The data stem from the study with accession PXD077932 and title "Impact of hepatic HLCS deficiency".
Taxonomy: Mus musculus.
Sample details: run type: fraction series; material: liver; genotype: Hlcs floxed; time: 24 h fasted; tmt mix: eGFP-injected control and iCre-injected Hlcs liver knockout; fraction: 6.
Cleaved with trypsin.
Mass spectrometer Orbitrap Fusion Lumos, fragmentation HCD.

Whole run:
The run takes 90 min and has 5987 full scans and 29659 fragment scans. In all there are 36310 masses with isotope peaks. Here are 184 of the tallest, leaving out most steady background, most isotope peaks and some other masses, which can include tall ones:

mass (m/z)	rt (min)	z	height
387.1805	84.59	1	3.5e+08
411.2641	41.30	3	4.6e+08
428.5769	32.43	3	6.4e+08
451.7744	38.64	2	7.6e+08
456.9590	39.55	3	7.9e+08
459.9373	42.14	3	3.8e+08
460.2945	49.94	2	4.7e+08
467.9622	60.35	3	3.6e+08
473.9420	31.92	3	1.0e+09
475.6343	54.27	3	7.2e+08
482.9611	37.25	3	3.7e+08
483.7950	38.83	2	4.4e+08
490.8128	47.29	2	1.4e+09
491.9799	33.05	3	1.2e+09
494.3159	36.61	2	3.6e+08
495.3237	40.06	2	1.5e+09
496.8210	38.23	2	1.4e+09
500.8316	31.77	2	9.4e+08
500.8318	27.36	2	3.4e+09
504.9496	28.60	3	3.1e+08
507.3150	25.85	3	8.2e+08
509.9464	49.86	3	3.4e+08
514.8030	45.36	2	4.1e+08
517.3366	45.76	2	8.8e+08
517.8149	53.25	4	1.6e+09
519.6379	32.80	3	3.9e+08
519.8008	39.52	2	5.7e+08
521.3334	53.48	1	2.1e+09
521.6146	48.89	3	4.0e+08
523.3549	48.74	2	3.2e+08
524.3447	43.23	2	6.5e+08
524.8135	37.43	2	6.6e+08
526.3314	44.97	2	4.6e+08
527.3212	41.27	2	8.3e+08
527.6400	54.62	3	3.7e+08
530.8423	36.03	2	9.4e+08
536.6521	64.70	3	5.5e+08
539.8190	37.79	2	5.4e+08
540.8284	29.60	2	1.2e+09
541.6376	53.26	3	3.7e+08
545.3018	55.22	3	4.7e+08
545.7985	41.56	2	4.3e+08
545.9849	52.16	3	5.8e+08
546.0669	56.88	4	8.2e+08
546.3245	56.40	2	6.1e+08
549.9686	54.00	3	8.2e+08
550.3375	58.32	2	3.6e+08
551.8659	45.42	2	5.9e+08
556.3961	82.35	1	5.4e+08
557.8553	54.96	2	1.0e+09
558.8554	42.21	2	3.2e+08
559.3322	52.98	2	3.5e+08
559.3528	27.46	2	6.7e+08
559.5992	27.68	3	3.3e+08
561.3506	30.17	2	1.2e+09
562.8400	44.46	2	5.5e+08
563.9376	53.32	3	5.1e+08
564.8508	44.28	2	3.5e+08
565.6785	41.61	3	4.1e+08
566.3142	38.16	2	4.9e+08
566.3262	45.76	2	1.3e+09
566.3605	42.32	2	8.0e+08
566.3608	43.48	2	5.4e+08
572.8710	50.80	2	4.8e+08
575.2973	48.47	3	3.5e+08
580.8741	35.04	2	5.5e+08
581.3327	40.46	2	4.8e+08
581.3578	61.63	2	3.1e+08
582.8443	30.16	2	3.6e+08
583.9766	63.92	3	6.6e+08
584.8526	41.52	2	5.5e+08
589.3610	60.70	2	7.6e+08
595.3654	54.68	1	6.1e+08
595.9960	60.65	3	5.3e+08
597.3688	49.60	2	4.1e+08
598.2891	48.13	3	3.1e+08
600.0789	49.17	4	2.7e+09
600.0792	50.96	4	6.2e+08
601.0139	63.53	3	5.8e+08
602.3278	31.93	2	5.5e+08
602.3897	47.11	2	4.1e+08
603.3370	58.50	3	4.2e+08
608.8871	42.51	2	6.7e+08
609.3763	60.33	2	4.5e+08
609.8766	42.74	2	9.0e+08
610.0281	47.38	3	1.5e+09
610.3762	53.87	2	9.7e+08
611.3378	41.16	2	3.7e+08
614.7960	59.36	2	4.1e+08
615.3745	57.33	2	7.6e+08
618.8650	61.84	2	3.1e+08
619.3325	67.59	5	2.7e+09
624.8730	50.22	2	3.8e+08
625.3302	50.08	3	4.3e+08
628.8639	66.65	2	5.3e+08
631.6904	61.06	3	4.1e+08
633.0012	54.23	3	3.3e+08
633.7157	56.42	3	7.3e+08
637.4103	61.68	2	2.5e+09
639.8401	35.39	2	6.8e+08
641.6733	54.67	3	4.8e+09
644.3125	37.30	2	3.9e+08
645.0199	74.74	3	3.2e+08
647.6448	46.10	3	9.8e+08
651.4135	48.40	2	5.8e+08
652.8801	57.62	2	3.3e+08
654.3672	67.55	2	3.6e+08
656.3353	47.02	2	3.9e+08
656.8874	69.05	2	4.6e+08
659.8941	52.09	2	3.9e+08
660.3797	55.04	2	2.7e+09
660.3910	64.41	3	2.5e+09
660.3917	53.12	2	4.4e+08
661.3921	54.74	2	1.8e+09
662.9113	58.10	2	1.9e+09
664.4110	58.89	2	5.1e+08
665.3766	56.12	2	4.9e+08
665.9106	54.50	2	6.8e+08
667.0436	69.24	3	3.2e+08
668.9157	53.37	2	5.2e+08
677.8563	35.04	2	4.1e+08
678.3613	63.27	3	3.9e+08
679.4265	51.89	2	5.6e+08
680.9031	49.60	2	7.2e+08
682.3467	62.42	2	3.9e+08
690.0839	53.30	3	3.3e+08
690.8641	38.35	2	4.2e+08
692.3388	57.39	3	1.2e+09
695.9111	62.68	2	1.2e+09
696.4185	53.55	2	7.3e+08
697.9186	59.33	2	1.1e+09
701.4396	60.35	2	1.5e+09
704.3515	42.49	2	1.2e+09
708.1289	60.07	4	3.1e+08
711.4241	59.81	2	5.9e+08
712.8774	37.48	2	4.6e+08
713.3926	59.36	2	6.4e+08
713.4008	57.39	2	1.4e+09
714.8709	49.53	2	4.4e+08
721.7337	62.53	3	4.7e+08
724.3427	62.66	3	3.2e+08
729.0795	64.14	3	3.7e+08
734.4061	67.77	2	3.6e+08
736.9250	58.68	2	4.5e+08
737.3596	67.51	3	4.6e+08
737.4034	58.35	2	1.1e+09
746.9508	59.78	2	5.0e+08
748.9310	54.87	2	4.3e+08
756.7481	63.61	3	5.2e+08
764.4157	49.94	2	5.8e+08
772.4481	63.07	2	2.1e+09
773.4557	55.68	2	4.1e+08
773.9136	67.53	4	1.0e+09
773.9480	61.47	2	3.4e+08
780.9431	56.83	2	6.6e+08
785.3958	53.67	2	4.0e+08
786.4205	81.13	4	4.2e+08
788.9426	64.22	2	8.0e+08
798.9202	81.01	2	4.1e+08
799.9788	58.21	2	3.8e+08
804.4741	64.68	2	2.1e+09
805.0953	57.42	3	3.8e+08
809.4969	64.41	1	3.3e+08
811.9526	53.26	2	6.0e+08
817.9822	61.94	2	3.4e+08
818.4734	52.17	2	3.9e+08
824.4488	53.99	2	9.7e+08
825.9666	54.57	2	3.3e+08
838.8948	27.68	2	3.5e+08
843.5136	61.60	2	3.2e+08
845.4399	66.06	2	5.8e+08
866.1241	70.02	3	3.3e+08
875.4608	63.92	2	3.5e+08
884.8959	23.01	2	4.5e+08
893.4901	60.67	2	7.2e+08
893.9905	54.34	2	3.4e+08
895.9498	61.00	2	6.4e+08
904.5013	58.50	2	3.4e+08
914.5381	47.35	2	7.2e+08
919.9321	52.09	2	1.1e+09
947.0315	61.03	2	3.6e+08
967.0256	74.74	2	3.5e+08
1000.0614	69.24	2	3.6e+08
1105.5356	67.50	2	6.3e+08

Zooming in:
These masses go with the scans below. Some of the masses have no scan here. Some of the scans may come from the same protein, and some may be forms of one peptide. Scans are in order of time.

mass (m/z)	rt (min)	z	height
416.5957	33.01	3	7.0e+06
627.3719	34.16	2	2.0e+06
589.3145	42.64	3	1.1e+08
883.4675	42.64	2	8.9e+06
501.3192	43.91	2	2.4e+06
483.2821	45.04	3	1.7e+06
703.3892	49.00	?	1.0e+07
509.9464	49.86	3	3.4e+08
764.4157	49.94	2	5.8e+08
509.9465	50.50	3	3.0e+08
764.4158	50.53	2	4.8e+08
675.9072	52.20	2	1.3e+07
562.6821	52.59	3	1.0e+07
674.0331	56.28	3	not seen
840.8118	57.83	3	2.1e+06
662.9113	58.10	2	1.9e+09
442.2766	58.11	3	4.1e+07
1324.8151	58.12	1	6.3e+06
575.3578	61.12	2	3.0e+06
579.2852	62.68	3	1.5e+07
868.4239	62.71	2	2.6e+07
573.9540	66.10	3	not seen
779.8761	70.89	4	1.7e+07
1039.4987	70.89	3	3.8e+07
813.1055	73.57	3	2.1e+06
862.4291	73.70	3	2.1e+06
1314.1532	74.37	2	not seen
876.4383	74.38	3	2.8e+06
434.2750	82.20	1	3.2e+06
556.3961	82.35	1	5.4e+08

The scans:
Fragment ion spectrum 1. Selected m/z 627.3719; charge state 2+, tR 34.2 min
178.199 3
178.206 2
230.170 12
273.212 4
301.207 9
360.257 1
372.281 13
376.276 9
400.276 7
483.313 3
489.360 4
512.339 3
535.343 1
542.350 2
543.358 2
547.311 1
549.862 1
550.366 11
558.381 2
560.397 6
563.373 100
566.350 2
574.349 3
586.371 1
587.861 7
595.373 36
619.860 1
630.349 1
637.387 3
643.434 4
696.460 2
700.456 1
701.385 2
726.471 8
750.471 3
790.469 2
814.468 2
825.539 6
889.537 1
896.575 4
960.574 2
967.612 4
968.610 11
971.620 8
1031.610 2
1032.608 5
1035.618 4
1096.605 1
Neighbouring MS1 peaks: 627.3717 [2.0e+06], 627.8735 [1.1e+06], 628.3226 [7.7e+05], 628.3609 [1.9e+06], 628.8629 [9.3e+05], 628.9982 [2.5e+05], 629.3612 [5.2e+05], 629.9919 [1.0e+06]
Fragment assignments:
y1 +K(+229.16): 376.276
y2 +I: 489.360
y3 +A: 560.397
b1 +(+229.16)-A: 301.207
b2 +V: 400.276
b3 +M(+15.99): 547.311
y4-CH4SO: 643.434
y5-CH4SO: 790.469
y6-CH4SO: 889.537
b3-CH4SO: 483.313
b4-CH4SO: 630.349
b5-CH4SO: 701.385
b6-CH4SO: 814.468
a1: 273.212
a2: 372.281
p-CH4SO++: 595.373
whole tag: 230.170
Peptide call: (+229.16)-AVM(+15.99)M(+15.99)AIK(+229.16)
Est. probability: 99%
Lower-ranked matches: none in contention
Protein: Isoleucine--tRNA ligase, cytoplasmic (Iars1, Q8BU30)

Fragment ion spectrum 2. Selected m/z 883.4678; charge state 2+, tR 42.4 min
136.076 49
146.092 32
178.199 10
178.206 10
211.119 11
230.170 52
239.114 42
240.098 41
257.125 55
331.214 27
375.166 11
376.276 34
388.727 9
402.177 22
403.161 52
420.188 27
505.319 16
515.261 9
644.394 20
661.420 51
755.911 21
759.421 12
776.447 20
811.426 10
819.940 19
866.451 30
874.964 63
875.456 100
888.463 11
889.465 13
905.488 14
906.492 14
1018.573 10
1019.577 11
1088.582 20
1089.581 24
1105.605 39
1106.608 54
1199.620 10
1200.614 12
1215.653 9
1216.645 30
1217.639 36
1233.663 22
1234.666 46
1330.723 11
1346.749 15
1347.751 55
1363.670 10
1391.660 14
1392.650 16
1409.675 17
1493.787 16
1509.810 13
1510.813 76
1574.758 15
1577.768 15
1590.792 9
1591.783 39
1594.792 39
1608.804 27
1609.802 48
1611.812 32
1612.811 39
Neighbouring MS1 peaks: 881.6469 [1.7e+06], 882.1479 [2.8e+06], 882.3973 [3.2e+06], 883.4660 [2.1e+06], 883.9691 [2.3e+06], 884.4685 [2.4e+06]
Fragment assignments:
y1 +K(+229.16): 376.276
y2 +E: 505.319
y3 +R: 661.420
y4 +D: 776.447
y5 +E: 905.488
y6 +I: 1018.573
y7 +S: 1105.605
y8 +Q: 1233.663
y9 +L: 1346.749
y10 +Y: 1509.810
b2 +QQ: 257.125
b3 +Y: 420.188
y3-NH3: 644.394
y4-NH3: 759.421
y5-NH3: 888.463
y7-NH3: 1088.582
y8-H2O: 1215.653
y8-NH3: 1216.645
b2-H2O: 239.114
b2-NH3: 240.098
b3-H2O: 402.177
b3-NH3: 403.161
b4-H2O: 515.261
imm. Y: 136.076
whole tag: 230.170
y5-NH3 isotope: 889.465
y5 isotope: 906.492
y6 isotope: 1019.577
y7-NH3 isotope: 1089.581
y8-NH3 isotope: 1217.639
Peptide call: QQYLQSIEDREK(+229.16)
Est. probability: 99%
Lower-ranked matches: none in contention
Protein: Succinate dehydrogenase [ubiquinone] iron-sulfur subunit, mitochondrial (Sdhb, Q9CQA3)

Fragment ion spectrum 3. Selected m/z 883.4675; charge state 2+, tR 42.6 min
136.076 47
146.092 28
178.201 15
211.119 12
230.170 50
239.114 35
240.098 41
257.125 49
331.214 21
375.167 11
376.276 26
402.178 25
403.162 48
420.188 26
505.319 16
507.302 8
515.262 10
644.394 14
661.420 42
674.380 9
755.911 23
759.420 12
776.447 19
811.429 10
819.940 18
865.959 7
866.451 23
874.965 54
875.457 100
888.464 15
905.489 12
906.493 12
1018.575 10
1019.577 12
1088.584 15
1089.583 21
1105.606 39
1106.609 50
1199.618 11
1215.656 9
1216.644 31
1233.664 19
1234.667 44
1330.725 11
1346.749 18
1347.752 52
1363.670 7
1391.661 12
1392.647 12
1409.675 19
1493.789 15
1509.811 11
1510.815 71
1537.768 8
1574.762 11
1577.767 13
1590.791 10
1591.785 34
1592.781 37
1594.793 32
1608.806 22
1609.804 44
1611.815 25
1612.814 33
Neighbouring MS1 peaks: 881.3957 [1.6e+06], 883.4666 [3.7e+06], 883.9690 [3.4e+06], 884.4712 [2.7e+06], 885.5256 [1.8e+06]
The same precursor as scan 2 and at about the same time. The peaks in common include scan 2's y3, y4, y5, y6, y7, y8, y9 and y10.
Fragment assignments:
y1 +K(+229.16): 376.276
y2 +E: 505.319
y3 +R: 661.420
y4 +D: 776.447
y5 +E: 905.489
y6 +I: 1018.575
y7 +S: 1105.606
y8 +Q: 1233.664
y9 +L: 1346.749
y10 +Y: 1509.811
b2 +QQ: 257.125
b3 +Y: 420.188
y3-NH3: 644.394
y4-NH3: 759.420
y5-NH3: 888.464
y7-NH3: 1088.584
y8-H2O: 1215.656
y8-NH3: 1216.644
b2-H2O: 239.114
b2-NH3: 240.098
b3-H2O: 402.178
b3-NH3: 403.162
b4-H2O: 515.262
imm. Y: 136.076
whole tag: 230.170
y5 isotope: 906.493
y6 isotope: 1019.577
y7 isotope: 1106.609
Peptide call: QQYLQSIEDREK(+229.16)
Est. probability: 99%
Lower-ranked matches: none in contention
Protein: Succinate dehydrogenase [ubiquinone] iron-sulfur subunit, mitochondrial (Sdhb, Q9CQA3)

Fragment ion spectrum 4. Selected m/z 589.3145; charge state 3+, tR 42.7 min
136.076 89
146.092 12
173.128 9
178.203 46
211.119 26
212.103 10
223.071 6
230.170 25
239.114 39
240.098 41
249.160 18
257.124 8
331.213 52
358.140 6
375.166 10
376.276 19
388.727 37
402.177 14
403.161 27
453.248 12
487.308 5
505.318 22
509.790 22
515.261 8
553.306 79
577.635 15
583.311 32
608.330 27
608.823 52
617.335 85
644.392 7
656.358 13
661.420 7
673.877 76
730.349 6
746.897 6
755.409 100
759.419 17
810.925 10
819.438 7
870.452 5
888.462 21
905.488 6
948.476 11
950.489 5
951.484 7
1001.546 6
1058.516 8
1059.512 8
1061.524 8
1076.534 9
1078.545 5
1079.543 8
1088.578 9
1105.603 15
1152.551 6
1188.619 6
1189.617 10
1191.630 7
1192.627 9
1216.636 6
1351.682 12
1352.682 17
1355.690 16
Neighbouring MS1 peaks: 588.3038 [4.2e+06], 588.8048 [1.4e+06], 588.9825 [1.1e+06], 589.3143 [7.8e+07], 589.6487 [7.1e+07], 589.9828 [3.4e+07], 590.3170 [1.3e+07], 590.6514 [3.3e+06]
The same neutral mass as scan 2, in a different charge state and at about the same time. Shared peaks include that scan's b2, y1, y2, y3, y5 and y7.
Fragment assignments:
y1 +K(+229.16): 376.276
y2 +E: 505.318
y3 +R: 661.420
y3++: 331.213
y4++ +D: 388.727
y5 +E: 905.488
y5++: 453.248
y6++ +I: 509.790
y7 +S: 1105.603
y7++: 553.306
y8++ +Q: 617.335
y9++ +L: 673.877
y10++ +Y: 755.409
y11++ +Q: 819.438
b2 +QQ: 257.124
y2-H2O: 487.308
y3-NH3: 644.392
y4-NH3: 759.419
y5-NH3: 888.462
y6-NH3: 1001.546
y7-NH3: 1088.578
y8-NH3: 1216.636
y8-H2O++: 608.330
y8-NH3++: 608.823
y10-NH3++: 746.897
y11-NH3++: 810.925
b2-H2O: 239.114
b2-NH3: 240.098
b3-H2O: 402.177
b3-NH3: 403.161
b4-H2O: 515.261
b6-H2O: 730.349
p-H2O+++: 583.311
imm. Y: 136.076
whole tag: 230.170
Peptide call: QQYLQSIEDREK(+229.16)
Est. probability: 99%
Lower-ranked matches: none in contention
Protein: Succinate dehydrogenase [ubiquinone] iron-sulfur subunit, mitochondrial (Sdhb, Q9CQA3)

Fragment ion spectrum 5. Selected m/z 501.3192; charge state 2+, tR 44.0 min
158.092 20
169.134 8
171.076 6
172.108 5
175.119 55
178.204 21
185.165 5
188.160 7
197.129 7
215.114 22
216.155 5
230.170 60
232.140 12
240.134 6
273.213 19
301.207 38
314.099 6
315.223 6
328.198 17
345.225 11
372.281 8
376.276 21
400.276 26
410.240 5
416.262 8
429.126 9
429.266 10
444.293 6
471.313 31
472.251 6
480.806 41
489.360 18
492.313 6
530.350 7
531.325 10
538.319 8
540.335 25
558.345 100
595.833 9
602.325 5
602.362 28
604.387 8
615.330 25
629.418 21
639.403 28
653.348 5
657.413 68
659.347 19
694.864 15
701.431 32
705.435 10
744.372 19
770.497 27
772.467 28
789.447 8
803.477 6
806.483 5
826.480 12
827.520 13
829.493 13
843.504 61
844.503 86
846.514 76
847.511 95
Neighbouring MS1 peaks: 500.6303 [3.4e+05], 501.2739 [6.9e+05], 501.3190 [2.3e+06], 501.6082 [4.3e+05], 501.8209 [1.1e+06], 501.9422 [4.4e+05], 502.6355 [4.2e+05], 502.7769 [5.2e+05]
Fragment assignments:
y1 +R: 175.119
y2 +G: 232.140
y3 +L: 345.225
y4 +V: 444.293
y5 +S: 531.325
y6 +A: 602.362
y7 +V: 701.431
b1 +(+229.16)-A: 301.207
b2 +V: 400.276
b3 +A: 471.313
b4 +S: 558.345
b5 +V: 657.413
b6 +L: 770.497
b7 +G: 827.520
y1-NH3: 158.092
y2-NH3: 215.114
y3-NH3: 328.198
b4-H2O: 540.335
b5-H2O: 639.403
a1: 273.213
a2: 372.281
a4: 530.350
a5: 629.418
p-H2O++: 492.313
whole tag: 230.170
Peptide call: (+229.16)-AVASVLGR
Est. probability: 99%
Lower-ranked matches: none in contention
Protein: (Lyso)-N-acylphosphatidylethanolamine lipase (Abhd4, Q8VD66)

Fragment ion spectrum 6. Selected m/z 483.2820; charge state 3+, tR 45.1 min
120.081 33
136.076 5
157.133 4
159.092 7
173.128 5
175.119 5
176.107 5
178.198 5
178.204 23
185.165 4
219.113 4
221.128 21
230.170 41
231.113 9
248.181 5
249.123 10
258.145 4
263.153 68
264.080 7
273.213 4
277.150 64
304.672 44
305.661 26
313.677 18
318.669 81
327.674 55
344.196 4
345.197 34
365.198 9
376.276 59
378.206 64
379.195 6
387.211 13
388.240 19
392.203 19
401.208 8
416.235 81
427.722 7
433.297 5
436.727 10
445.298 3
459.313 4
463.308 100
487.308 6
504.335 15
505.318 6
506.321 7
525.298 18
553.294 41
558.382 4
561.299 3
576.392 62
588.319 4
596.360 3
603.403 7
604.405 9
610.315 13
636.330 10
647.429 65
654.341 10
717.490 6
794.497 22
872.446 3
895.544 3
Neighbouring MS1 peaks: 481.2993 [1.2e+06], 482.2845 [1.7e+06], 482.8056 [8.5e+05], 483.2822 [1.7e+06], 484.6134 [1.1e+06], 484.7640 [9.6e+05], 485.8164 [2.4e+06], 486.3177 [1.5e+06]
Fragment assignments:
y1 +K(+229.16): 376.276
y2 +S: 463.308
y3 +L: 576.392
y4 +A: 647.429
y5 +F: 794.497
y6 +T: 895.544
b1 +(+229.16)-D: 345.197
b2 +A: 416.235
b3 +H: 553.294
b3++: 277.150
b4 +T: 654.341
b4++: 327.674
b5++ +F: 401.208
b6 +A: 872.446
b6++: 436.727
y2-H2O: 445.298
y3-H2O: 558.382
b4-H2O: 636.330
b4-H2O++: 318.669
b5-H2O++: 392.203
b6-H2O++: 427.722
a2: 388.240
a3: 525.298
internal FA: 219.113
internal TF-CO: 221.128
internal TF-H2O: 231.113
internal TF: 249.123
imm. F: 120.081
whole tag: 230.170
Peptide call: (+229.16)-DAHTFALSK(+229.16)
Est. probability: 99%
Lower-ranked matches: none in contention
Protein: Rho GTPase-activating protein 35 (Arhgap35, Q91YM2)

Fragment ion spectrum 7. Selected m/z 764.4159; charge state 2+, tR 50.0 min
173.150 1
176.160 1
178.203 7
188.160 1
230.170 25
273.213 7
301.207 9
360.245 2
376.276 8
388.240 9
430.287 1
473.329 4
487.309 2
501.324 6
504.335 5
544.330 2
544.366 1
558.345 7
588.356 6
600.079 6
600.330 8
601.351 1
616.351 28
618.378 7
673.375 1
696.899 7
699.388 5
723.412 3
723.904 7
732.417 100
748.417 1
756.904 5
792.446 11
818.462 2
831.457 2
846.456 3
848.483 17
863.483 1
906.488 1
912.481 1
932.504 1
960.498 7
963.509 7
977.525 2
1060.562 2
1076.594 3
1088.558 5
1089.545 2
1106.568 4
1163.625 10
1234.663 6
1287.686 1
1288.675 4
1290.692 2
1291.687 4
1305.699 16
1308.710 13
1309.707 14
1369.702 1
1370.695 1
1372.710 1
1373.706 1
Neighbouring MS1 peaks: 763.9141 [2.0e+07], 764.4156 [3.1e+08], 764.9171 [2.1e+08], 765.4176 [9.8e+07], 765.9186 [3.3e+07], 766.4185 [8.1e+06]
Fragment assignments:
y1 +K(+229.16): 376.276
y2 +Q: 504.335
y3 +N: 618.378
y5 +M(+15.99)F: 912.481
b1 +(+229.16)-A: 301.207
b2 +S: 388.240
b3 +L: 501.324
b4 +D: 616.351
y2-NH3: 487.309
y3-NH3: 601.351
y4-NH3: 748.417
y5-CH4SO: 848.483
y6-CH4SO: 963.509
y7-CH4SO: 1076.594
y8-CH4SO: 1163.625
b5-CH4SO: 699.388
b6-CH4SO: 846.456
b7-CH4SO: 960.498
b8-CH4SO: 1088.558
a1: 273.213
a2: 360.245
a3: 473.329
a4: 588.356
p-CH4SO++: 732.417
whole tag: 230.170
Peptide call: (+229.16)-ASLDM(+15.99)FNQK(+229.16)
Est. probability: 99%
Lower-ranked matches: none in contention
Protein: Hydroxymethylglutaryl-CoA synthase, mitochondrial (Hmgcs2, P54869)

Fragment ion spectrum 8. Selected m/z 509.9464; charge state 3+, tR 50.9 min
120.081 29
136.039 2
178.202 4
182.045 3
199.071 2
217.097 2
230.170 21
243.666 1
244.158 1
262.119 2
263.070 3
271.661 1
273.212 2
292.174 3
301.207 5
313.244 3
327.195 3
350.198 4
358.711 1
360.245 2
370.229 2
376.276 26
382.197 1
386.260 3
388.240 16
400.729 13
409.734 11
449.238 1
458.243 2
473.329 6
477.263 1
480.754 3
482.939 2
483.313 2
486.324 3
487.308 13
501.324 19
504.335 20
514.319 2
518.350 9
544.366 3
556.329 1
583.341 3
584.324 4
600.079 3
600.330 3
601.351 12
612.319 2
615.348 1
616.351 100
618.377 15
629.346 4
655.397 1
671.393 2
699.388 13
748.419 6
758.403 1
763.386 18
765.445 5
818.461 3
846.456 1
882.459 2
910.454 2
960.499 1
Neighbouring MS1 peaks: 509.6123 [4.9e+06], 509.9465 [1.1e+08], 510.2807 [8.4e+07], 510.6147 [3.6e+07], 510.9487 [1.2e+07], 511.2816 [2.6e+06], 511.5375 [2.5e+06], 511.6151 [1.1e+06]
Same neutral mass as scan 7, in a different charge state. Recurring here: that scan's b1, b2, b3, b4, y1, y2 and y3.
Fragment assignments:
y1 +K(+229.16): 376.276
y2 +Q: 504.335
y3 +N: 618.377
y4 +F: 765.445
b1 +(+229.16)-A: 301.207
b2 +S: 388.240
b3 +L: 501.324
b4 +D: 616.351
b5 +M(+15.99): 763.386
b6 +F: 910.454
y2-H2O: 486.324
y2-NH3: 487.308
y2-NH3++: 244.158
y3-NH3: 601.351
y4-NH3: 748.419
b2-H2O: 370.229
b3-H2O: 483.313
b5-CH4SO: 699.388
b6-CH4SO: 846.456
b7-CH4SO: 960.499
a1: 273.212
a2: 360.245
a3: 473.329
a6: 882.459
internal FN: 262.119
internal DM(+15.99): 263.070
imm. F: 120.081
whole tag: 230.170
Peptide call: (+229.16)-ASLDM(+15.99)FNQK(+229.16)
Est. probability: 99%
Lower-ranked matches: none in contention
Protein: Hydroxymethylglutaryl-CoA synthase, mitochondrial (Hmgcs2, P54869)

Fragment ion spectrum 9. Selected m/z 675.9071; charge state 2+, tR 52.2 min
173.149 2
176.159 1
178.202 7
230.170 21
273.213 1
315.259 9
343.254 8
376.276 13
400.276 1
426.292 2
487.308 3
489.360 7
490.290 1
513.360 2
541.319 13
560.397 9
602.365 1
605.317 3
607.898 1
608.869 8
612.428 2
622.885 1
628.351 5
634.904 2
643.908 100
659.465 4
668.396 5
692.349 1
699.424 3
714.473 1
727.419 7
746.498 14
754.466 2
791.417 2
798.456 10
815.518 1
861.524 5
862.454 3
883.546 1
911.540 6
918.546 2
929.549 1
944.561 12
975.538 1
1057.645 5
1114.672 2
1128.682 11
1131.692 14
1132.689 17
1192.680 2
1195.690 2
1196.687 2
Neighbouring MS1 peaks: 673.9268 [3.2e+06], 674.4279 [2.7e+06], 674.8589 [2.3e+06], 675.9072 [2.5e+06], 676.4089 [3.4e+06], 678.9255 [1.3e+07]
Fragment assignments:
y1 +K(+229.16): 376.276
y2 +L: 489.360
y3 +A: 560.397
y4 +V: 659.465
y5 +S: 746.498
y6 +D: 861.524
b1 +(+229.16)-L: 343.254
b2 +M(+15.99): 490.290
b3 +D: 605.317
b4 +S: 692.349
b5 +V: 791.417
b6 +A: 862.454
b7 +L: 975.538
y7-CH4SO: 944.561
b2-CH4SO: 426.292
b3-CH4SO: 541.319
b4-CH4SO: 628.351
b5-CH4SO: 727.419
b6-CH4SO: 798.456
b7-CH4SO: 911.540
a1: 315.259
p-CH4SO++: 643.908
whole tag: 230.170
Peptide call: (+229.16)-LM(+15.99)DSVALK(+229.16)
Est. probability: 99%
Lower-ranked matches: none in contention
Protein: CXXC motif containing zinc binding protein (Czib, Q8BHG2)

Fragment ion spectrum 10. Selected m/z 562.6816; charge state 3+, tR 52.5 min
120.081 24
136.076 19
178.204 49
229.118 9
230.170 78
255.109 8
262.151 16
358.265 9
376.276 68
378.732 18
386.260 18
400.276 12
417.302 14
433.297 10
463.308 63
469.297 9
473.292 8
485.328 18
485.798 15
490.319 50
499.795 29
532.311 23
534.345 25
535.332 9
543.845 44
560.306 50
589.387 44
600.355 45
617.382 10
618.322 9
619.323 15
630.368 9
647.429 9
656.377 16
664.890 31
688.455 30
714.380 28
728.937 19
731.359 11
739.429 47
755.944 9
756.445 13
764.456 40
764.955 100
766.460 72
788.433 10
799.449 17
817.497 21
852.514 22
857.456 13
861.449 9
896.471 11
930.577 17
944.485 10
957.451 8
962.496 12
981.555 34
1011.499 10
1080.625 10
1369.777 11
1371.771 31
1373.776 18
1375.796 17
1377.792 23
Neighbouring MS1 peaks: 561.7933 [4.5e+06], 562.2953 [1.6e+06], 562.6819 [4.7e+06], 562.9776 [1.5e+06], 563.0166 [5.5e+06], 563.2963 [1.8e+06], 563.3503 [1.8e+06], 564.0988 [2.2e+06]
Fragment assignments:
y1 +K(+229.16): 376.276
y2 +N: 490.319
y3 +V: 589.387
y4 +V: 688.455
y5 +E: 817.497
y6 +L: 930.577
y7++ +R: 543.845
b2 +(+229.16)-GV: 386.260
b3 +V: 485.328
b4 +D: 600.355
b5++ +R: 378.732
b7++ +LE: 499.795
y2-NH3: 473.292
y7-NH3++: 535.332
b5-NH3: 739.429
b6-NH3: 852.514
b7-NH3: 981.555
b8-NH3: 1080.625
a2: 358.265
whole tag: 230.170
Peptide call: (+229.16)-GVVDRLEVVNK(+229.16)
Est. probability: 99%
Lower-ranked matches: none in contention
Protein: Mitochondrial inner membrane m-AAA protease component AFG3L2 (Afg3l2, Q8JZQ2)

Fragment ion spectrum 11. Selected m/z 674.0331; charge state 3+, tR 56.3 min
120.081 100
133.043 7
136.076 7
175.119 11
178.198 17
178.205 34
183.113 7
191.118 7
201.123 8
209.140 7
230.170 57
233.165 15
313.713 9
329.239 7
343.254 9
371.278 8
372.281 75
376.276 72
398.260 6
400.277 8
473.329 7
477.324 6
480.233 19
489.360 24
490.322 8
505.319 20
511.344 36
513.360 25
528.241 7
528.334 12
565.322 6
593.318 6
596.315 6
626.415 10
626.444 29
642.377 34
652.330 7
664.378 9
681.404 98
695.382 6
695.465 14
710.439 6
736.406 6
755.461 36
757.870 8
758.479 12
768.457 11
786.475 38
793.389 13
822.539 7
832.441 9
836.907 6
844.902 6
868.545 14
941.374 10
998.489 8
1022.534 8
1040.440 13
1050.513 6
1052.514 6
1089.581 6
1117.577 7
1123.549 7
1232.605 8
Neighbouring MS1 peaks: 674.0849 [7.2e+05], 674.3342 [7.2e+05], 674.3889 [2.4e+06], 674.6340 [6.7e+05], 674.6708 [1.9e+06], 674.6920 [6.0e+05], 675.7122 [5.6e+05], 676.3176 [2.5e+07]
Fragment assignments:
y1 +R: 175.119
y6: 681.404
y9 +DSD: 998.489
b2 +(+229.16)-GI: 400.277
b3 +L: 513.360
b4 +L: 626.444
b5 +C(+57.02): 786.475
y6-NH3: 664.378
b5-H2O: 768.457
a2: 372.281
a5: 758.479
imm. C(cam): 133.043
whole tag: 230.170
Peptide call: (+229.16)-GILLC(+57.02)HVDSDPPAQLR
Est. probability: 90%
Lower-ranked matches: none in contention
Protein: Sialoadhesin (Siglec1, Q62230)

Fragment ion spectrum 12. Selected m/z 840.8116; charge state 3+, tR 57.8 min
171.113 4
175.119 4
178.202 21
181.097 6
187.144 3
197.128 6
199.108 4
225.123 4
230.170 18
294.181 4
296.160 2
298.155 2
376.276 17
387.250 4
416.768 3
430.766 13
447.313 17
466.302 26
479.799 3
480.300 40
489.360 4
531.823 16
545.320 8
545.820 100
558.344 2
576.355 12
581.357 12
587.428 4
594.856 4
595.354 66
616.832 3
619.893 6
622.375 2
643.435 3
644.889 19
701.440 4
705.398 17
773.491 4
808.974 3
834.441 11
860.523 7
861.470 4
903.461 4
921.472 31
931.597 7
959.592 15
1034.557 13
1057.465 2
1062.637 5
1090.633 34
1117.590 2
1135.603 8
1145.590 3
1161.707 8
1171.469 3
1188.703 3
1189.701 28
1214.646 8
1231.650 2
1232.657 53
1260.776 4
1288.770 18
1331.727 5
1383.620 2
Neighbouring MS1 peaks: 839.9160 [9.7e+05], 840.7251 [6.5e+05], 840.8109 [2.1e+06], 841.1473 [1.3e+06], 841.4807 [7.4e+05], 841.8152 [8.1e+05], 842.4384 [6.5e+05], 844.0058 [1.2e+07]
Fragment assignments:
y1 +K(+229.16): 376.276
y2 +A: 447.313
y3 +E: 576.355
y4 +E: 705.398
y5 +E: 834.441
y6 +S: 921.472
y7 +L: 1034.557
y8 +T: 1135.603
y9 +P: 1232.657
y9++: 616.832
y10 +V: 1331.727
b1 +(+229.16)-K(+229.16): 587.428
b3 +GE: 773.491
b3++: 387.250
b4 +S: 860.523
b4++: 430.766
b5 +V: 959.592
b5++: 480.300
b6 +M: 1090.633
b6++: 545.820
b7 +V: 1189.701
b7++: 595.354
b8 +V: 1288.770
b8++: 644.889
y3-H2O: 558.344
y6-H2O: 903.461
y8-H2O: 1117.590
y9-H2O: 1214.646
a5: 931.597
a6: 1062.637
a7: 1161.707
a8: 1260.776
internal PT-CO: 171.113
internal PT-H2O: 181.097
internal VP: 197.128
internal PT: 199.108
whole tag: 230.170
Peptide call: (+229.16)-K(+229.16)GESVMVVPTLSEEEAK(+229.16)
Est. probability: 99%
Lower-ranked matches: none in contention
Protein: Peroxiredoxin-6 (Prdx6, O08709)

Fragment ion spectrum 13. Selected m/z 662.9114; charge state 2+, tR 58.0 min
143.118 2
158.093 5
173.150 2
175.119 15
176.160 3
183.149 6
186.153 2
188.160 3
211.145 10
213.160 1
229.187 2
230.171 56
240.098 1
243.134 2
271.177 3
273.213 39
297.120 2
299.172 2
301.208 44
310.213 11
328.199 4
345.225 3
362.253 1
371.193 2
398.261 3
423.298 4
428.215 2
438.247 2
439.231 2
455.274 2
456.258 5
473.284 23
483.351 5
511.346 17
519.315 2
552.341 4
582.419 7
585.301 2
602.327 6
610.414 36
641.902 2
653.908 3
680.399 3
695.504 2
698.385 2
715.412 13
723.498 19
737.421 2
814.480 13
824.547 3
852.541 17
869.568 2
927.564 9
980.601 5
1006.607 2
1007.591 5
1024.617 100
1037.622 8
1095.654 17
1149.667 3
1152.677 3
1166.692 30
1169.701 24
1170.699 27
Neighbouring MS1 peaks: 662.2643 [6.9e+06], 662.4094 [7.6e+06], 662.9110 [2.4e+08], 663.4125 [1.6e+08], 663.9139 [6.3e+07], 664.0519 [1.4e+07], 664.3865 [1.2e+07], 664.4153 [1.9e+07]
Fragment assignments:
y1 +R: 175.119
y3 +GL: 345.225
y4 +Q: 473.284
y5 +E: 602.327
y6 +L: 715.412
y7 +V: 814.480
y8 +L: 927.564
y9 +P: 1024.617
b1 +(+229.16)-A: 301.208
b2 +P: 398.261
b3 +L: 511.346
b4 +V: 610.414
b5 +L: 723.498
b6 +E: 852.541
b7 +Q: 980.601
b8 +G: 1037.622
y1-NH3: 158.093
y2-NH3: 271.177
y3-NH3: 328.199
y4-H2O: 455.274
y4-NH3: 456.258
y5-NH3: 585.301
y6-NH3: 698.385
y9-H2O: 1006.607
y9-NH3: 1007.591
a1: 273.213
a3: 483.351
a4: 582.419
a5: 695.504
a6: 824.547
p-H2O++: 653.908
internal PL-CO: 183.149
internal PL: 211.145
internal LV: 213.160
internal LE: 243.134
internal QGL: 299.172
internal PLV: 310.213
internal LEQ: 371.193
internal PLVL: 423.298
internal LEQG: 428.215
internal PLVLE: 552.341
internal PLVLEQ: 680.399
whole tag: 230.171
Peptide call: (+229.16)-APLVLEQGLR
Est. probability: 99%
Lower-ranked matches: none in contention
Protein: Hydroxymethylglutaryl-CoA synthase, mitochondrial (Hmgcs2, P54869)

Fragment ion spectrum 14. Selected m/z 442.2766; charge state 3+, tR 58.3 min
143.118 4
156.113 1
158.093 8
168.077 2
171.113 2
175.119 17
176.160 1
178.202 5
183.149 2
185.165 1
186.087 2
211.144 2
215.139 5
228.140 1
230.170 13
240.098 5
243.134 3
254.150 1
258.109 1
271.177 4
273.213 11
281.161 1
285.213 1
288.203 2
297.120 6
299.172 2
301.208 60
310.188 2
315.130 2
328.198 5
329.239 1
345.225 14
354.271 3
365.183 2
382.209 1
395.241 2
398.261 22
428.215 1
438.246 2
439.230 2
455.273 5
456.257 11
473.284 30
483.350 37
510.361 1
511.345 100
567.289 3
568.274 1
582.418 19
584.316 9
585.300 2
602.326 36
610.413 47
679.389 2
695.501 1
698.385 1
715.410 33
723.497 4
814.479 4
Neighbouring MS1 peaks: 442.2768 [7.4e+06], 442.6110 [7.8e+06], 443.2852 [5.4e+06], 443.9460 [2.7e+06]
The same neutral mass as scan 13, in a different charge state and at about the same time. Shared peaks include that scan's b4, b5, y1, y3, y4, y5, y6 and y7.
Fragment assignments:
y1 +R: 175.119
y2 +L: 288.203
y3 +G: 345.225
y4 +Q: 473.284
y5 +E: 602.326
y6 +L: 715.410
y7 +V: 814.479
b1 +(+229.16)-A: 301.208
b2 +P: 398.261
b3 +L: 511.345
b4 +V: 610.413
b5 +L: 723.497
y1-NH3: 158.093
y2-NH3: 271.177
y3-NH3: 328.198
y4-H2O: 455.273
y4-NH3: 456.257
y5-H2O: 584.316
y5-NH3: 585.300
y6-NH3: 698.385
a1: 273.213
a3: 483.350
a4: 582.418
a5: 695.501
internal GL-CO: 143.118
internal GL: 171.113
internal PL-CO: 183.149
internal QG: 186.087
internal PL: 211.144
internal LE-CO: 215.139
internal EQ-H2O: 240.098
internal LE: 243.134
internal EQ: 258.109
internal EQG-H2O: 297.120
internal QGL: 299.172
internal EQG: 315.130
internal LEQG: 428.215
whole tag: 230.170
Peptide call: (+229.16)-APLVLEQGLR
Est. probability: 99%
Lower-ranked matches: none in contention
Protein: Hydroxymethylglutaryl-CoA synthase, mitochondrial (Hmgcs2, P54869)

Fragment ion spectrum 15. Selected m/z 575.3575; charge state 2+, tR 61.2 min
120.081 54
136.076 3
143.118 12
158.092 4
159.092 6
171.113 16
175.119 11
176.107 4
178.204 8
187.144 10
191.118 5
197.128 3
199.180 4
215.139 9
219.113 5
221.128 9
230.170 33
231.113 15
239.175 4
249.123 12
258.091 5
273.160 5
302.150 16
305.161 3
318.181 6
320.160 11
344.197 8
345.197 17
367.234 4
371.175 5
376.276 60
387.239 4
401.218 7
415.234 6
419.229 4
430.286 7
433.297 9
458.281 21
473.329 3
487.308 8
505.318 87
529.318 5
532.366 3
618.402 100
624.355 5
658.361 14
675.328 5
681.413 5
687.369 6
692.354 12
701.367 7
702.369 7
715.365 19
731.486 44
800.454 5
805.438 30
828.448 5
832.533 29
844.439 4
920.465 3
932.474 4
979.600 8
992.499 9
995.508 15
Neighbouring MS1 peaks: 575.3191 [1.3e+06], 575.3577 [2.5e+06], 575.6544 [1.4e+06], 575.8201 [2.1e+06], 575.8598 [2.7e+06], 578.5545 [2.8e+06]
Fragment assignments:
y1 +K(+229.16): 376.276
y2 +E: 505.318
y3 +L: 618.402
y4 +L: 731.486
y5 +T: 832.533
y6 +F: 979.600
b2 +VA: 171.113
b3 +F: 318.181
b4 +T: 419.229
y2-H2O: 487.308
b4-H2O: 401.218
a2: 143.118
internal TL-CO: 187.144
internal AF-CO: 191.118
internal TL-H2O: 197.128
internal TL: 215.139
internal AF: 219.113
internal FT-CO: 221.128
internal FT-H2O: 231.113
internal FT: 249.123
internal AFT-H2O: 302.150
internal AFT: 320.160
imm. F: 120.081
whole tag: 230.170
Peptide call: VAFTLLEK(+229.16)
Est. probability: 99%
Lower-ranked matches: none in contention
Protein: Synaptobrevin homolog YKT6 (Ykt6, Q9CQW1)

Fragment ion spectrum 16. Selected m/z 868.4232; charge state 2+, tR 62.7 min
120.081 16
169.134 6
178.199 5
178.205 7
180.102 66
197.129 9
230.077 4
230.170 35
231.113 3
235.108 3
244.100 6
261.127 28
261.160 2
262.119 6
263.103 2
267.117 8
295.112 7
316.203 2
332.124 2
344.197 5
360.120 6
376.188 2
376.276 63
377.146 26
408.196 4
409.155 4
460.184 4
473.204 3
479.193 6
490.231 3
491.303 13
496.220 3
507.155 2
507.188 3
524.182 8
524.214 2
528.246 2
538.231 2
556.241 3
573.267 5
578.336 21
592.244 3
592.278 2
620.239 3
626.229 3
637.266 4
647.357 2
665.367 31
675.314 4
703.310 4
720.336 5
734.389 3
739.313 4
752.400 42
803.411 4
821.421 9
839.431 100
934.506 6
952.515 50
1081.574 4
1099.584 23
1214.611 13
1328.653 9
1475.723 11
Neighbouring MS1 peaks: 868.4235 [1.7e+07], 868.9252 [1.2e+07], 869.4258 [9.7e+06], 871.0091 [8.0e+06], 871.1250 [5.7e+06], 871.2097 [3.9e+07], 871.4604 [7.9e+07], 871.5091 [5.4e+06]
Fragment assignments:
y1 +K(+229.16): 376.276
y2 +D: 491.303
y3 +S: 578.336
y4 +S: 665.367
y5 +S: 752.400
y6 +S: 839.431
y7 +L: 952.515
y8 +F: 1099.584
y9 +D: 1214.611
y10 +N: 1328.653
y11 +F: 1475.723
b2 +LM(+15.99): 261.127
b3 +F: 408.196
b5 +ND: 637.266
y4-H2O: 647.357
y5-H2O: 734.389
y6-H2O: 821.421
y7-H2O: 934.506
y8-H2O: 1081.574
b2-CH4SO: 197.129
b3-CH4SO: 344.197
b5-CH4SO: 573.267
b5-NH3: 620.239
b6-CH4SO: 720.336
internal ND: 230.077
internal DF-CO: 235.108
internal FL: 261.160
internal FN: 262.119
internal DF: 263.103
internal M(+15.99)F-CO: 267.117
internal M(+15.99)F: 295.112
internal DFL: 376.188
internal FND: 377.146
internal M(+15.99)FN: 409.155
internal NDFL: 490.231
internal M(+15.99)FND: 524.182
internal FNDF: 524.214
imm. F: 120.081
whole tag: 230.170
Peptide call: LM(+15.99)FNDFLSSSSDK(+229.16)
Est. probability: 99%
Lower-ranked matches: none in contention
Protein: Hydroxymethylglutaryl-CoA synthase, mitochondrial (Hmgcs2, P54869)

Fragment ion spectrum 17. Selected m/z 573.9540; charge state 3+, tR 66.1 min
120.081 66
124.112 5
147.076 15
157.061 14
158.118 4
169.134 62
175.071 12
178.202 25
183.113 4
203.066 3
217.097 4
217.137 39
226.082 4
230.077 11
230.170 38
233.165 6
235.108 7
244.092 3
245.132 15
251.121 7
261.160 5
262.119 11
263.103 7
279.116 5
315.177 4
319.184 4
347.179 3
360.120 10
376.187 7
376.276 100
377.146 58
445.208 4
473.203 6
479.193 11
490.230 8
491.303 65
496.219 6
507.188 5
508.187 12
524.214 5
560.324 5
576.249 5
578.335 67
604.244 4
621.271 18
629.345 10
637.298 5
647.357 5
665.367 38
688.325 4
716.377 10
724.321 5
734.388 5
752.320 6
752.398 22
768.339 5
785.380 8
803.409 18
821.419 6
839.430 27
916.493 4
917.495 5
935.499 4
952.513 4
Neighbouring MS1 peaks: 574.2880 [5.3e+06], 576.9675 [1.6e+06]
Relative to scan 16, the neutral mass is about 15.99 Da lighter. Shared peaks include that scan's y1, y2, y3, y4, y5, y6 and y7. Moved by the same mass: scan 16's b2 to 245.132, b5 to 621.271.
Fragment assignments:
y1 +K(+229.16): 376.276
y2 +D: 491.303
y3 +S: 578.335
y4 +S: 665.367
y5 +S: 752.398
y6 +S: 839.430
y7 +L: 952.513
b2 +LM: 245.132
b5 +FND: 621.271
b6 +F: 768.339
y3-H2O: 560.324
y4-H2O: 647.357
y5-H2O: 734.388
y6-H2O: 821.419
b5-NH3: 604.244
a2: 217.137
internal SS-CO: 147.076
internal SS-H2O: 157.061
internal SS: 175.071
internal SD: 203.066
internal ND: 230.077
internal FL-CO: 233.165
internal DF-CO: 235.108
internal MF-CO: 251.121
internal FL: 261.160
internal FN: 262.119
internal DF: 263.103
internal MF: 279.116
internal DFL: 376.187
internal FND: 377.146
internal NDFL: 490.230
internal MFND: 508.187
internal FNDF: 524.214
imm. F: 120.081
whole tag: 230.170
Peptide call: LMFNDFLSSSSDK(+229.16)
Est. probability: 99%
Lower-ranked matches: none in contention
Protein: Hydroxymethylglutaryl-CoA synthase, mitochondrial (Hmgcs2, P54869)

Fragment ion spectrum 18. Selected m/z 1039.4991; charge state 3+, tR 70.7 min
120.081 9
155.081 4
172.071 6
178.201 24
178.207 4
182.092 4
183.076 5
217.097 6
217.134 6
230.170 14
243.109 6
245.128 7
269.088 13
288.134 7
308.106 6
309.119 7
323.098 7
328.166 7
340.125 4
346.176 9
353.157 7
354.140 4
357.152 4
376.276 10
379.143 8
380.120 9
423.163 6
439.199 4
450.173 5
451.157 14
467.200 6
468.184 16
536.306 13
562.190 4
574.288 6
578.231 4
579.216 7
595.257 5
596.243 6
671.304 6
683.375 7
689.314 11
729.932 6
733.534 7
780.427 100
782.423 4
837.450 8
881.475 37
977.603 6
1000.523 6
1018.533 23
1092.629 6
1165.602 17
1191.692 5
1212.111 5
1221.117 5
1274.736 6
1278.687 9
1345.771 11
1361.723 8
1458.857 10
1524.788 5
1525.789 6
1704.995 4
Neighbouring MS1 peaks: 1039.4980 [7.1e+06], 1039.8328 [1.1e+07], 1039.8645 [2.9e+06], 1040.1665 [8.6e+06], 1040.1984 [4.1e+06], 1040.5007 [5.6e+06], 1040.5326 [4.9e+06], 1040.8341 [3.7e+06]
Fragment assignments:
y1 +K(+229.16): 376.276
y2 +C(+57.02): 536.306
y3 +F: 683.375
y4 +P: 780.427
y5 +T: 881.475
y6 +H: 1018.533
y7 +F: 1165.602
y8 +I: 1278.687
y6-H2O: 1000.523
y9-CH4SO: 1361.723
y10-CH4SO: 1524.788
b2-H2O: 182.092
b2-NH3: 183.076
b4-H2O: 353.157
b4-NH3: 354.140
b5-H2O: 467.200
b5-NH3: 468.184
b6-H2O: 595.257
b6-NH3: 596.243
internal GN: 172.071
internal PF-CO: 217.134
internal NQ: 243.109
internal PF: 245.128
internal FC(+57.02): 308.106
internal PFT-H2O: 328.166
internal PFT: 346.176
internal NNQ: 357.152
internal PFTLD: 574.288
internal PFTLDD: 689.314
imm. F: 120.081
whole tag: 230.170
y10-CH4SO isotope: 1525.789
Peptide call: QAGNNQPFTLDDVQYM(+15.99)IFHTPFC(+57.02)K(+229.16)
Est. probability: 85%
Lower-ranked matches: none in contention
Protein: Hydroxymethylglutaryl-CoA synthase, mitochondrial (Hmgcs2, P54869)

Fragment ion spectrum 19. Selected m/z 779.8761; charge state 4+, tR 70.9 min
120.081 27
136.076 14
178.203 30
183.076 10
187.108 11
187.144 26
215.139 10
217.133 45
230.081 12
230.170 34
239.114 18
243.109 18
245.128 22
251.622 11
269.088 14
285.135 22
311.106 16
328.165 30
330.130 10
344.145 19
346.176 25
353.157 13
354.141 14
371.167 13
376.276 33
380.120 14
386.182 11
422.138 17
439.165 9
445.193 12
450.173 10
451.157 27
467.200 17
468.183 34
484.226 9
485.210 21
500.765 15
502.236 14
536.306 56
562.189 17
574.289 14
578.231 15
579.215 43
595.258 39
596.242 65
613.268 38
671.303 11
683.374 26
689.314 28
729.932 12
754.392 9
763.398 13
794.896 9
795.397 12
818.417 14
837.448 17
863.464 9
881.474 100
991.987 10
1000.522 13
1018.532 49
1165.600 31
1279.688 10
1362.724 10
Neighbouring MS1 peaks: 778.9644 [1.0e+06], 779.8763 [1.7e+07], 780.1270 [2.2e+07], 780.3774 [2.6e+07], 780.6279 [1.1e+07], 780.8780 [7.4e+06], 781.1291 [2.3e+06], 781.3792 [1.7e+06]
The same neutral mass as scan 18, in a different charge state and at about the same time. Shared peaks include scan 18's y1, y2, y3, y5, y6 and y7.
Fragment assignments:
y1 +K(+229.16): 376.276
y2 +C(+57.02): 536.306
y3 +F: 683.374
y5 +TP: 881.474
y6 +H: 1018.532
y7 +F: 1165.600
y10++ +YM(+15.99)I: 794.896
b4: 371.167
b5 +N: 485.210
b6 +Q: 613.268
y4-NH3: 763.398
y5-H2O: 863.464
y6-H2O: 1000.522
y6-H2O++: 500.765
b2-NH3: 183.076
b3-H2O: 239.114
b4-H2O: 353.157
b4-NH3: 354.141
b5-H2O: 467.200
b5-NH3: 468.183
b6-H2O: 595.258
b6-NH3: 596.242
internal TL-CO: 187.144
internal TL: 215.139
internal PF-CO: 217.133
internal NQ: 243.109
internal PF: 245.128
internal FH: 285.135
internal YM(+15.99): 311.106
internal PFT-H2O: 328.165
internal DDV: 330.130
internal LDD: 344.145
internal PFT: 346.176
internal FHT: 386.182
internal QYM(+15.99): 439.165
internal TLDD: 445.193
internal PFTLD: 574.289
internal PFTLDD: 689.314
imm. F: 120.081
imm. Y: 136.076
whole tag: 230.170
y10++ isotope: 795.397
Peptide call: QAGNNQPFTLDDVQYM(+15.99)IFHTPFC(+57.02)K(+229.16)
Est. probability: 90%
Lower-ranked matches: none in contention
Protein: Hydroxymethylglutaryl-CoA synthase, mitochondrial (Hmgcs2, P54869)

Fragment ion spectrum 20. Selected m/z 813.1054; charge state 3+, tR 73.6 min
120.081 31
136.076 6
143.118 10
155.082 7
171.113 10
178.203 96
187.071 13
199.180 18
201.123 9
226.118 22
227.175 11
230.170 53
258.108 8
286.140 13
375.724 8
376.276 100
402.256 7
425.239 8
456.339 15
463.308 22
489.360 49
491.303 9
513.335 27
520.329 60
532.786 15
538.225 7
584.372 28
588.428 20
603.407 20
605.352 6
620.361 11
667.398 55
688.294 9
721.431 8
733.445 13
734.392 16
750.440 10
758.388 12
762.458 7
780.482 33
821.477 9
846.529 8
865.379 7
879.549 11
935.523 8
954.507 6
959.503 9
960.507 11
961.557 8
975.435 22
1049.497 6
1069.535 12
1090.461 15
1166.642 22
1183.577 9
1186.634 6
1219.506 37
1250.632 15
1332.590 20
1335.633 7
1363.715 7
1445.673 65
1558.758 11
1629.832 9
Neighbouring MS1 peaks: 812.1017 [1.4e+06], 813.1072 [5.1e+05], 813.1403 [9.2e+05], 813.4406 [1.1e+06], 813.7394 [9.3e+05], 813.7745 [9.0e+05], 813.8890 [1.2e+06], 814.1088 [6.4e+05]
Fragment assignments:
y1 +K(+229.16): 376.276
y2 +S: 463.308
y3 +G: 520.329
y4 +F: 667.398
y5 +L: 780.482
y6 +V: 879.549
b2 +IL: 227.175
b6: 758.388
b8 +PV: 954.507
b9 +D: 1069.535
b10 +N: 1183.577
b12 +FD: 1445.673
b13 +L: 1558.758
a2: 199.180
internal PVDNFD: 688.294
imm. F: 120.081
whole tag: 230.170
Peptide call: ILEDMRPVDNFDLVLFGSK(+229.16)
Est. probability: 99%
Lower-ranked matches: none in contention
Protein: Inter-alpha-trypsin inhibitor heavy chain H1 (Itih1, Q61702)

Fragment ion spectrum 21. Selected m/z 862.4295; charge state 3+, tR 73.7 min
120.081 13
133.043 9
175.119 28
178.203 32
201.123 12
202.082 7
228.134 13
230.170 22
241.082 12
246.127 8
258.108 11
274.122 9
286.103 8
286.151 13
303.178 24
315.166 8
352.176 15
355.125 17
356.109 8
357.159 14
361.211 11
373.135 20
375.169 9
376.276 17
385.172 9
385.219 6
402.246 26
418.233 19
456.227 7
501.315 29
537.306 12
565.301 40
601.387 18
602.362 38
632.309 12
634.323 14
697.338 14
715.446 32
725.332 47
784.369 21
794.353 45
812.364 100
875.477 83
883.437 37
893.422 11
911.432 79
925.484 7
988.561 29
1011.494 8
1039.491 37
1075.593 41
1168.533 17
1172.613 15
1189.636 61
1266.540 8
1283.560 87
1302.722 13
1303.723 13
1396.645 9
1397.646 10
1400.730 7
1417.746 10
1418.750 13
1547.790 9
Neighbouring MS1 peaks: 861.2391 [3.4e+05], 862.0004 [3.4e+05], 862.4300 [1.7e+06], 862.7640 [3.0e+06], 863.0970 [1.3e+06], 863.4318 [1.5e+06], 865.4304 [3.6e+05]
Fragment assignments:
y1 +R: 175.119
y2 +Q: 303.178
y3 +V: 402.246
y4 +V: 501.315
y5 +T: 602.362
y6 +L: 715.446
y7 +C(+57.02): 875.477
y8 +L: 988.561
y9 +S: 1075.593
y10 +N: 1189.636
y11 +I: 1302.722
y12 +D: 1417.746
b1 +(+229.16)-M: 361.211
b2 +G: 418.233
b3 +F: 565.301
b4 +C(+57.02): 725.332
b5 +S: 812.364
b6 +V: 911.432
b7 +Q: 1039.491
b8 +E: 1168.533
b9 +D: 1283.560
b10 +I: 1396.645
y2-NH3: 286.151
y3-NH3: 385.219
y10-NH3: 1172.613
y12-NH3: 1400.730
b5-H2O: 794.353
b6-H2O: 893.422
b9-NH3: 1266.540
a3: 537.306
a4: 697.338
a5: 784.369
a6: 883.437
a7: 1011.494
internal SL: 201.123
internal NS: 202.082
internal VQ: 228.134
internal LC(+57.02)-CO: 246.127
internal QE: 258.108
internal LC(+57.02): 274.122
internal SVQ: 315.166
internal QED-H2O: 355.125
internal C(+57.02)LT-H2O: 357.159
internal QED: 373.135
internal C(+57.02)LT: 375.169
imm. F: 120.081
imm. C(cam): 133.043
whole tag: 230.170
y11 isotope: 1303.723
b10 isotope: 1397.646
y12 isotope: 1418.750
Peptide call: (+229.16)-MGFC(+57.02)SVQEDINSLC(+57.02)LTVVQR
Est. probability: 99%
Lower-ranked matches: none in contention
Protein: Hydroxymethylglutaryl-CoA synthase, mitochondrial (Hmgcs2, P54869)

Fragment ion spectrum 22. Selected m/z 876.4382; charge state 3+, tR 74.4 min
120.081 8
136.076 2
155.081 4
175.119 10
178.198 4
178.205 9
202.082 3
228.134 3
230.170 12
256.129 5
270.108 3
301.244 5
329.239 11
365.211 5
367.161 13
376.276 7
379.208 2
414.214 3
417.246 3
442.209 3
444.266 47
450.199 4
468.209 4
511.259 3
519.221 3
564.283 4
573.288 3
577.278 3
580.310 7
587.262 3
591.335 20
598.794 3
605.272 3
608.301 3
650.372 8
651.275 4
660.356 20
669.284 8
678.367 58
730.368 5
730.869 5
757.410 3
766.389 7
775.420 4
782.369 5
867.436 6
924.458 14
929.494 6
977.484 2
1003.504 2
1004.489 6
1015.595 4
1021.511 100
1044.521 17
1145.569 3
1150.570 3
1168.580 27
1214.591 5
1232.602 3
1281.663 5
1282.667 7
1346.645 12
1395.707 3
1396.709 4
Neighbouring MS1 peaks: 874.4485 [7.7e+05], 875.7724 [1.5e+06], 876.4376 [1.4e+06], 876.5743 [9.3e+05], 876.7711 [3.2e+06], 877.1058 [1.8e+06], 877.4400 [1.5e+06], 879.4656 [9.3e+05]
Fragment assignments:
y1 +R: 175.119
y3 +LE: 417.246
y4 +Y: 580.310
y5 +W: 766.389
y6 +T: 867.436
y7 +G: 924.458
y8 +P: 1021.511
y8++: 511.259
y9 +F: 1168.580
y10 +L: 1281.663
y11 +N: 1395.707
b1 +(+229.16)-V: 329.239
b2 +N(+0.98): 444.266
b3 +F: 591.335
b4 +S: 678.367
b5 +P: 775.420
b7 +PG: 929.494
b8 +D: 1044.521
b9 +T: 1145.569
b10 +S: 1232.602
b11 +N: 1346.645
y8-H2O: 1003.504
y8-NH3: 1004.489
y9-H2O: 1150.570
b4-H2O: 660.356
b5-H2O: 757.410
b10-H2O: 1214.591
a1: 301.244
a4: 650.372
internal PG: 155.081
internal SN: 202.082
internal NL: 228.134
internal PGT: 256.129
internal PGD: 270.108
internal PPGD: 367.161
internal PGTW: 442.209
internal PPGDT: 468.209
internal TWYL: 564.283
internal PGTWY: 605.272
imm. F: 120.081
imm. Y: 136.076
whole tag: 230.170
y10 isotope: 1282.667
y11 isotope: 1396.709
Peptide call: (+229.16)-VN(+0.98)FSPPGDTSNLFPGTWYLER
Est. probability: 99%
Lower-ranked matches: none in contention
Protein: Hydroxymethylglutaryl-CoA synthase, mitochondrial (Hmgcs2, P54869)

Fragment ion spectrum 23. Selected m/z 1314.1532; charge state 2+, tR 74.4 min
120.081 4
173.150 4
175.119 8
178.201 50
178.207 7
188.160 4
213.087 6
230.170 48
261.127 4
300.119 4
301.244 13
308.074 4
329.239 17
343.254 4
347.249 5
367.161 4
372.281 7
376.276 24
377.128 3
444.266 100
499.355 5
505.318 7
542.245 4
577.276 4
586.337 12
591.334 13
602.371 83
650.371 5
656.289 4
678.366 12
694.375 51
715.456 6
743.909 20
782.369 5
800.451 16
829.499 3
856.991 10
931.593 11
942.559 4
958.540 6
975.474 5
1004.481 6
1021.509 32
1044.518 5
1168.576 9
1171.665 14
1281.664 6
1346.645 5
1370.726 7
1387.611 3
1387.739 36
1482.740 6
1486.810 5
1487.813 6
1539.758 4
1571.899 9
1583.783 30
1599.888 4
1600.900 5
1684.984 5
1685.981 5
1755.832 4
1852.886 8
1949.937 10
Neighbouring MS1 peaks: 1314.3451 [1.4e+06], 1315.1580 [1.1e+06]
The same neutral mass as scan 22, in a different charge state and at about the same time. The peaks in common include scan 22's b3, b4, b8, b11, y1, y8, y9 and y10.
Fragment assignments:
y1 +R: 175.119
y8: 1021.509
y9 +F: 1168.576
y10 +L: 1281.664
y12 +SN: 1482.740
y13 +T: 1583.783
y15 +GD: 1755.832
y16 +P: 1852.886
y17 +P: 1949.937
y17++: 975.474
b1 +(+229.16)-V: 329.239
b2 +N(+0.98): 444.266
b3 +F: 591.334
b4 +S: 678.366
b8: 1044.518
b11 +TSN: 1346.645
y8-NH3: 1004.481
a1: 301.244
a4: 650.371
internal PPGD: 367.161
imm. F: 120.081
whole tag: 230.170
Peptide call: (+229.16)-VN(+0.98)FSPPGDTSNLFPGTWYLER
Est. probability: 99%
Lower-ranked matches: none in contention
Protein: Hydroxymethylglutaryl-CoA synthase, mitochondrial (Hmgcs2, P54869)

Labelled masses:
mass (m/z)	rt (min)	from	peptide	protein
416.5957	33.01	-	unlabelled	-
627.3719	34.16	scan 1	(+229.16)-AVM(+15.99)M(+15.99)AIK(+229.16)	Iars1
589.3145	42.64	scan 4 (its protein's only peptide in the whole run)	QQYLQSIEDREK(+229.16)	Sdhb (rests on one peptide)
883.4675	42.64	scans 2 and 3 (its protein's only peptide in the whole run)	QQYLQSIEDREK(+229.16)	Sdhb (rests on one peptide)
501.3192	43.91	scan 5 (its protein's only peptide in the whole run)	(+229.16)-AVASVLGR	Abhd4 (rests on one peptide)
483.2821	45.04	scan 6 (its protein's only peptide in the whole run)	(+229.16)-DAHTFALSK(+229.16)	Arhgap35 (rests on one peptide)
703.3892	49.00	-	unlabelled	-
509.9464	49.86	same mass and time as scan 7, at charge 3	(+229.16)-ASLDM(+15.99)FNQK(+229.16)	Hmgcs2
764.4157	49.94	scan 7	(+229.16)-ASLDM(+15.99)FNQK(+229.16)	Hmgcs2
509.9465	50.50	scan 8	(+229.16)-ASLDM(+15.99)FNQK(+229.16)	Hmgcs2
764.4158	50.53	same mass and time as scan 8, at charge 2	(+229.16)-ASLDM(+15.99)FNQK(+229.16)	Hmgcs2
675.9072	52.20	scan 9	(+229.16)-LM(+15.99)DSVALK(+229.16)	Czib
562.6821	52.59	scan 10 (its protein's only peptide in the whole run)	(+229.16)-GVVDRLEVVNK(+229.16)	Afg3l2 (rests on one peptide)
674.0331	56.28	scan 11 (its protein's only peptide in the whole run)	(+229.16)-GILLC(+57.02)HVDSDPPAQLR	Siglec1 (rests on one peptide)
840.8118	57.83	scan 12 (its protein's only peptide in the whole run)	(+229.16)-K(+229.16)GESVMVVPTLSEEEAK(+229.16)	Prdx6 (rests on one peptide)
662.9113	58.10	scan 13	(+229.16)-APLVLEQGLR	Hmgcs2
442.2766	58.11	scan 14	(+229.16)-APLVLEQGLR	Hmgcs2
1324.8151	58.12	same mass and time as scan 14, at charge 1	(+229.16)-APLVLEQGLR	Hmgcs2
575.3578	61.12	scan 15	VAFTLLEK(+229.16)	Ykt6
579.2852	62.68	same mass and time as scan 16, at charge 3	LM(+15.99)FNDFLSSSSDK(+229.16)	Hmgcs2
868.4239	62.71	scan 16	LM(+15.99)FNDFLSSSSDK(+229.16)	Hmgcs2
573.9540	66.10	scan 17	LMFNDFLSSSSDK(+229.16)	Hmgcs2
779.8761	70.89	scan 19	QAGNNQPFTLDDVQYM(+15.99)IFHTPFC(+57.02)K(+229.16)	Hmgcs2
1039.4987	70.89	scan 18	QAGNNQPFTLDDVQYM(+15.99)IFHTPFC(+57.02)K(+229.16)	Hmgcs2
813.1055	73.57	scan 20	ILEDMRPVDNFDLVLFGSK(+229.16)	Itih1
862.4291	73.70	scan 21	(+229.16)-MGFC(+57.02)SVQEDINSLC(+57.02)LTVVQR	Hmgcs2
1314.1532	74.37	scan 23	(+229.16)-VN(+0.98)FSPPGDTSNLFPGTWYLER	Hmgcs2
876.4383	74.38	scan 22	(+229.16)-VN(+0.98)FSPPGDTSNLFPGTWYLER	Hmgcs2
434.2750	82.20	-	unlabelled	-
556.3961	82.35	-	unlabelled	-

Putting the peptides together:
- Scans 7, 8, 13, 14, 16, 17, 18, 19, 21, 22 and 23: 6 peptides of Hydroxymethylglutaryl-CoA synthase, mitochondrial (Hmgcs2, P54869). These scans cover residues 93-112, 222-231, 283-306, 315-327, 359-367 and 474-494 of its 508 residues.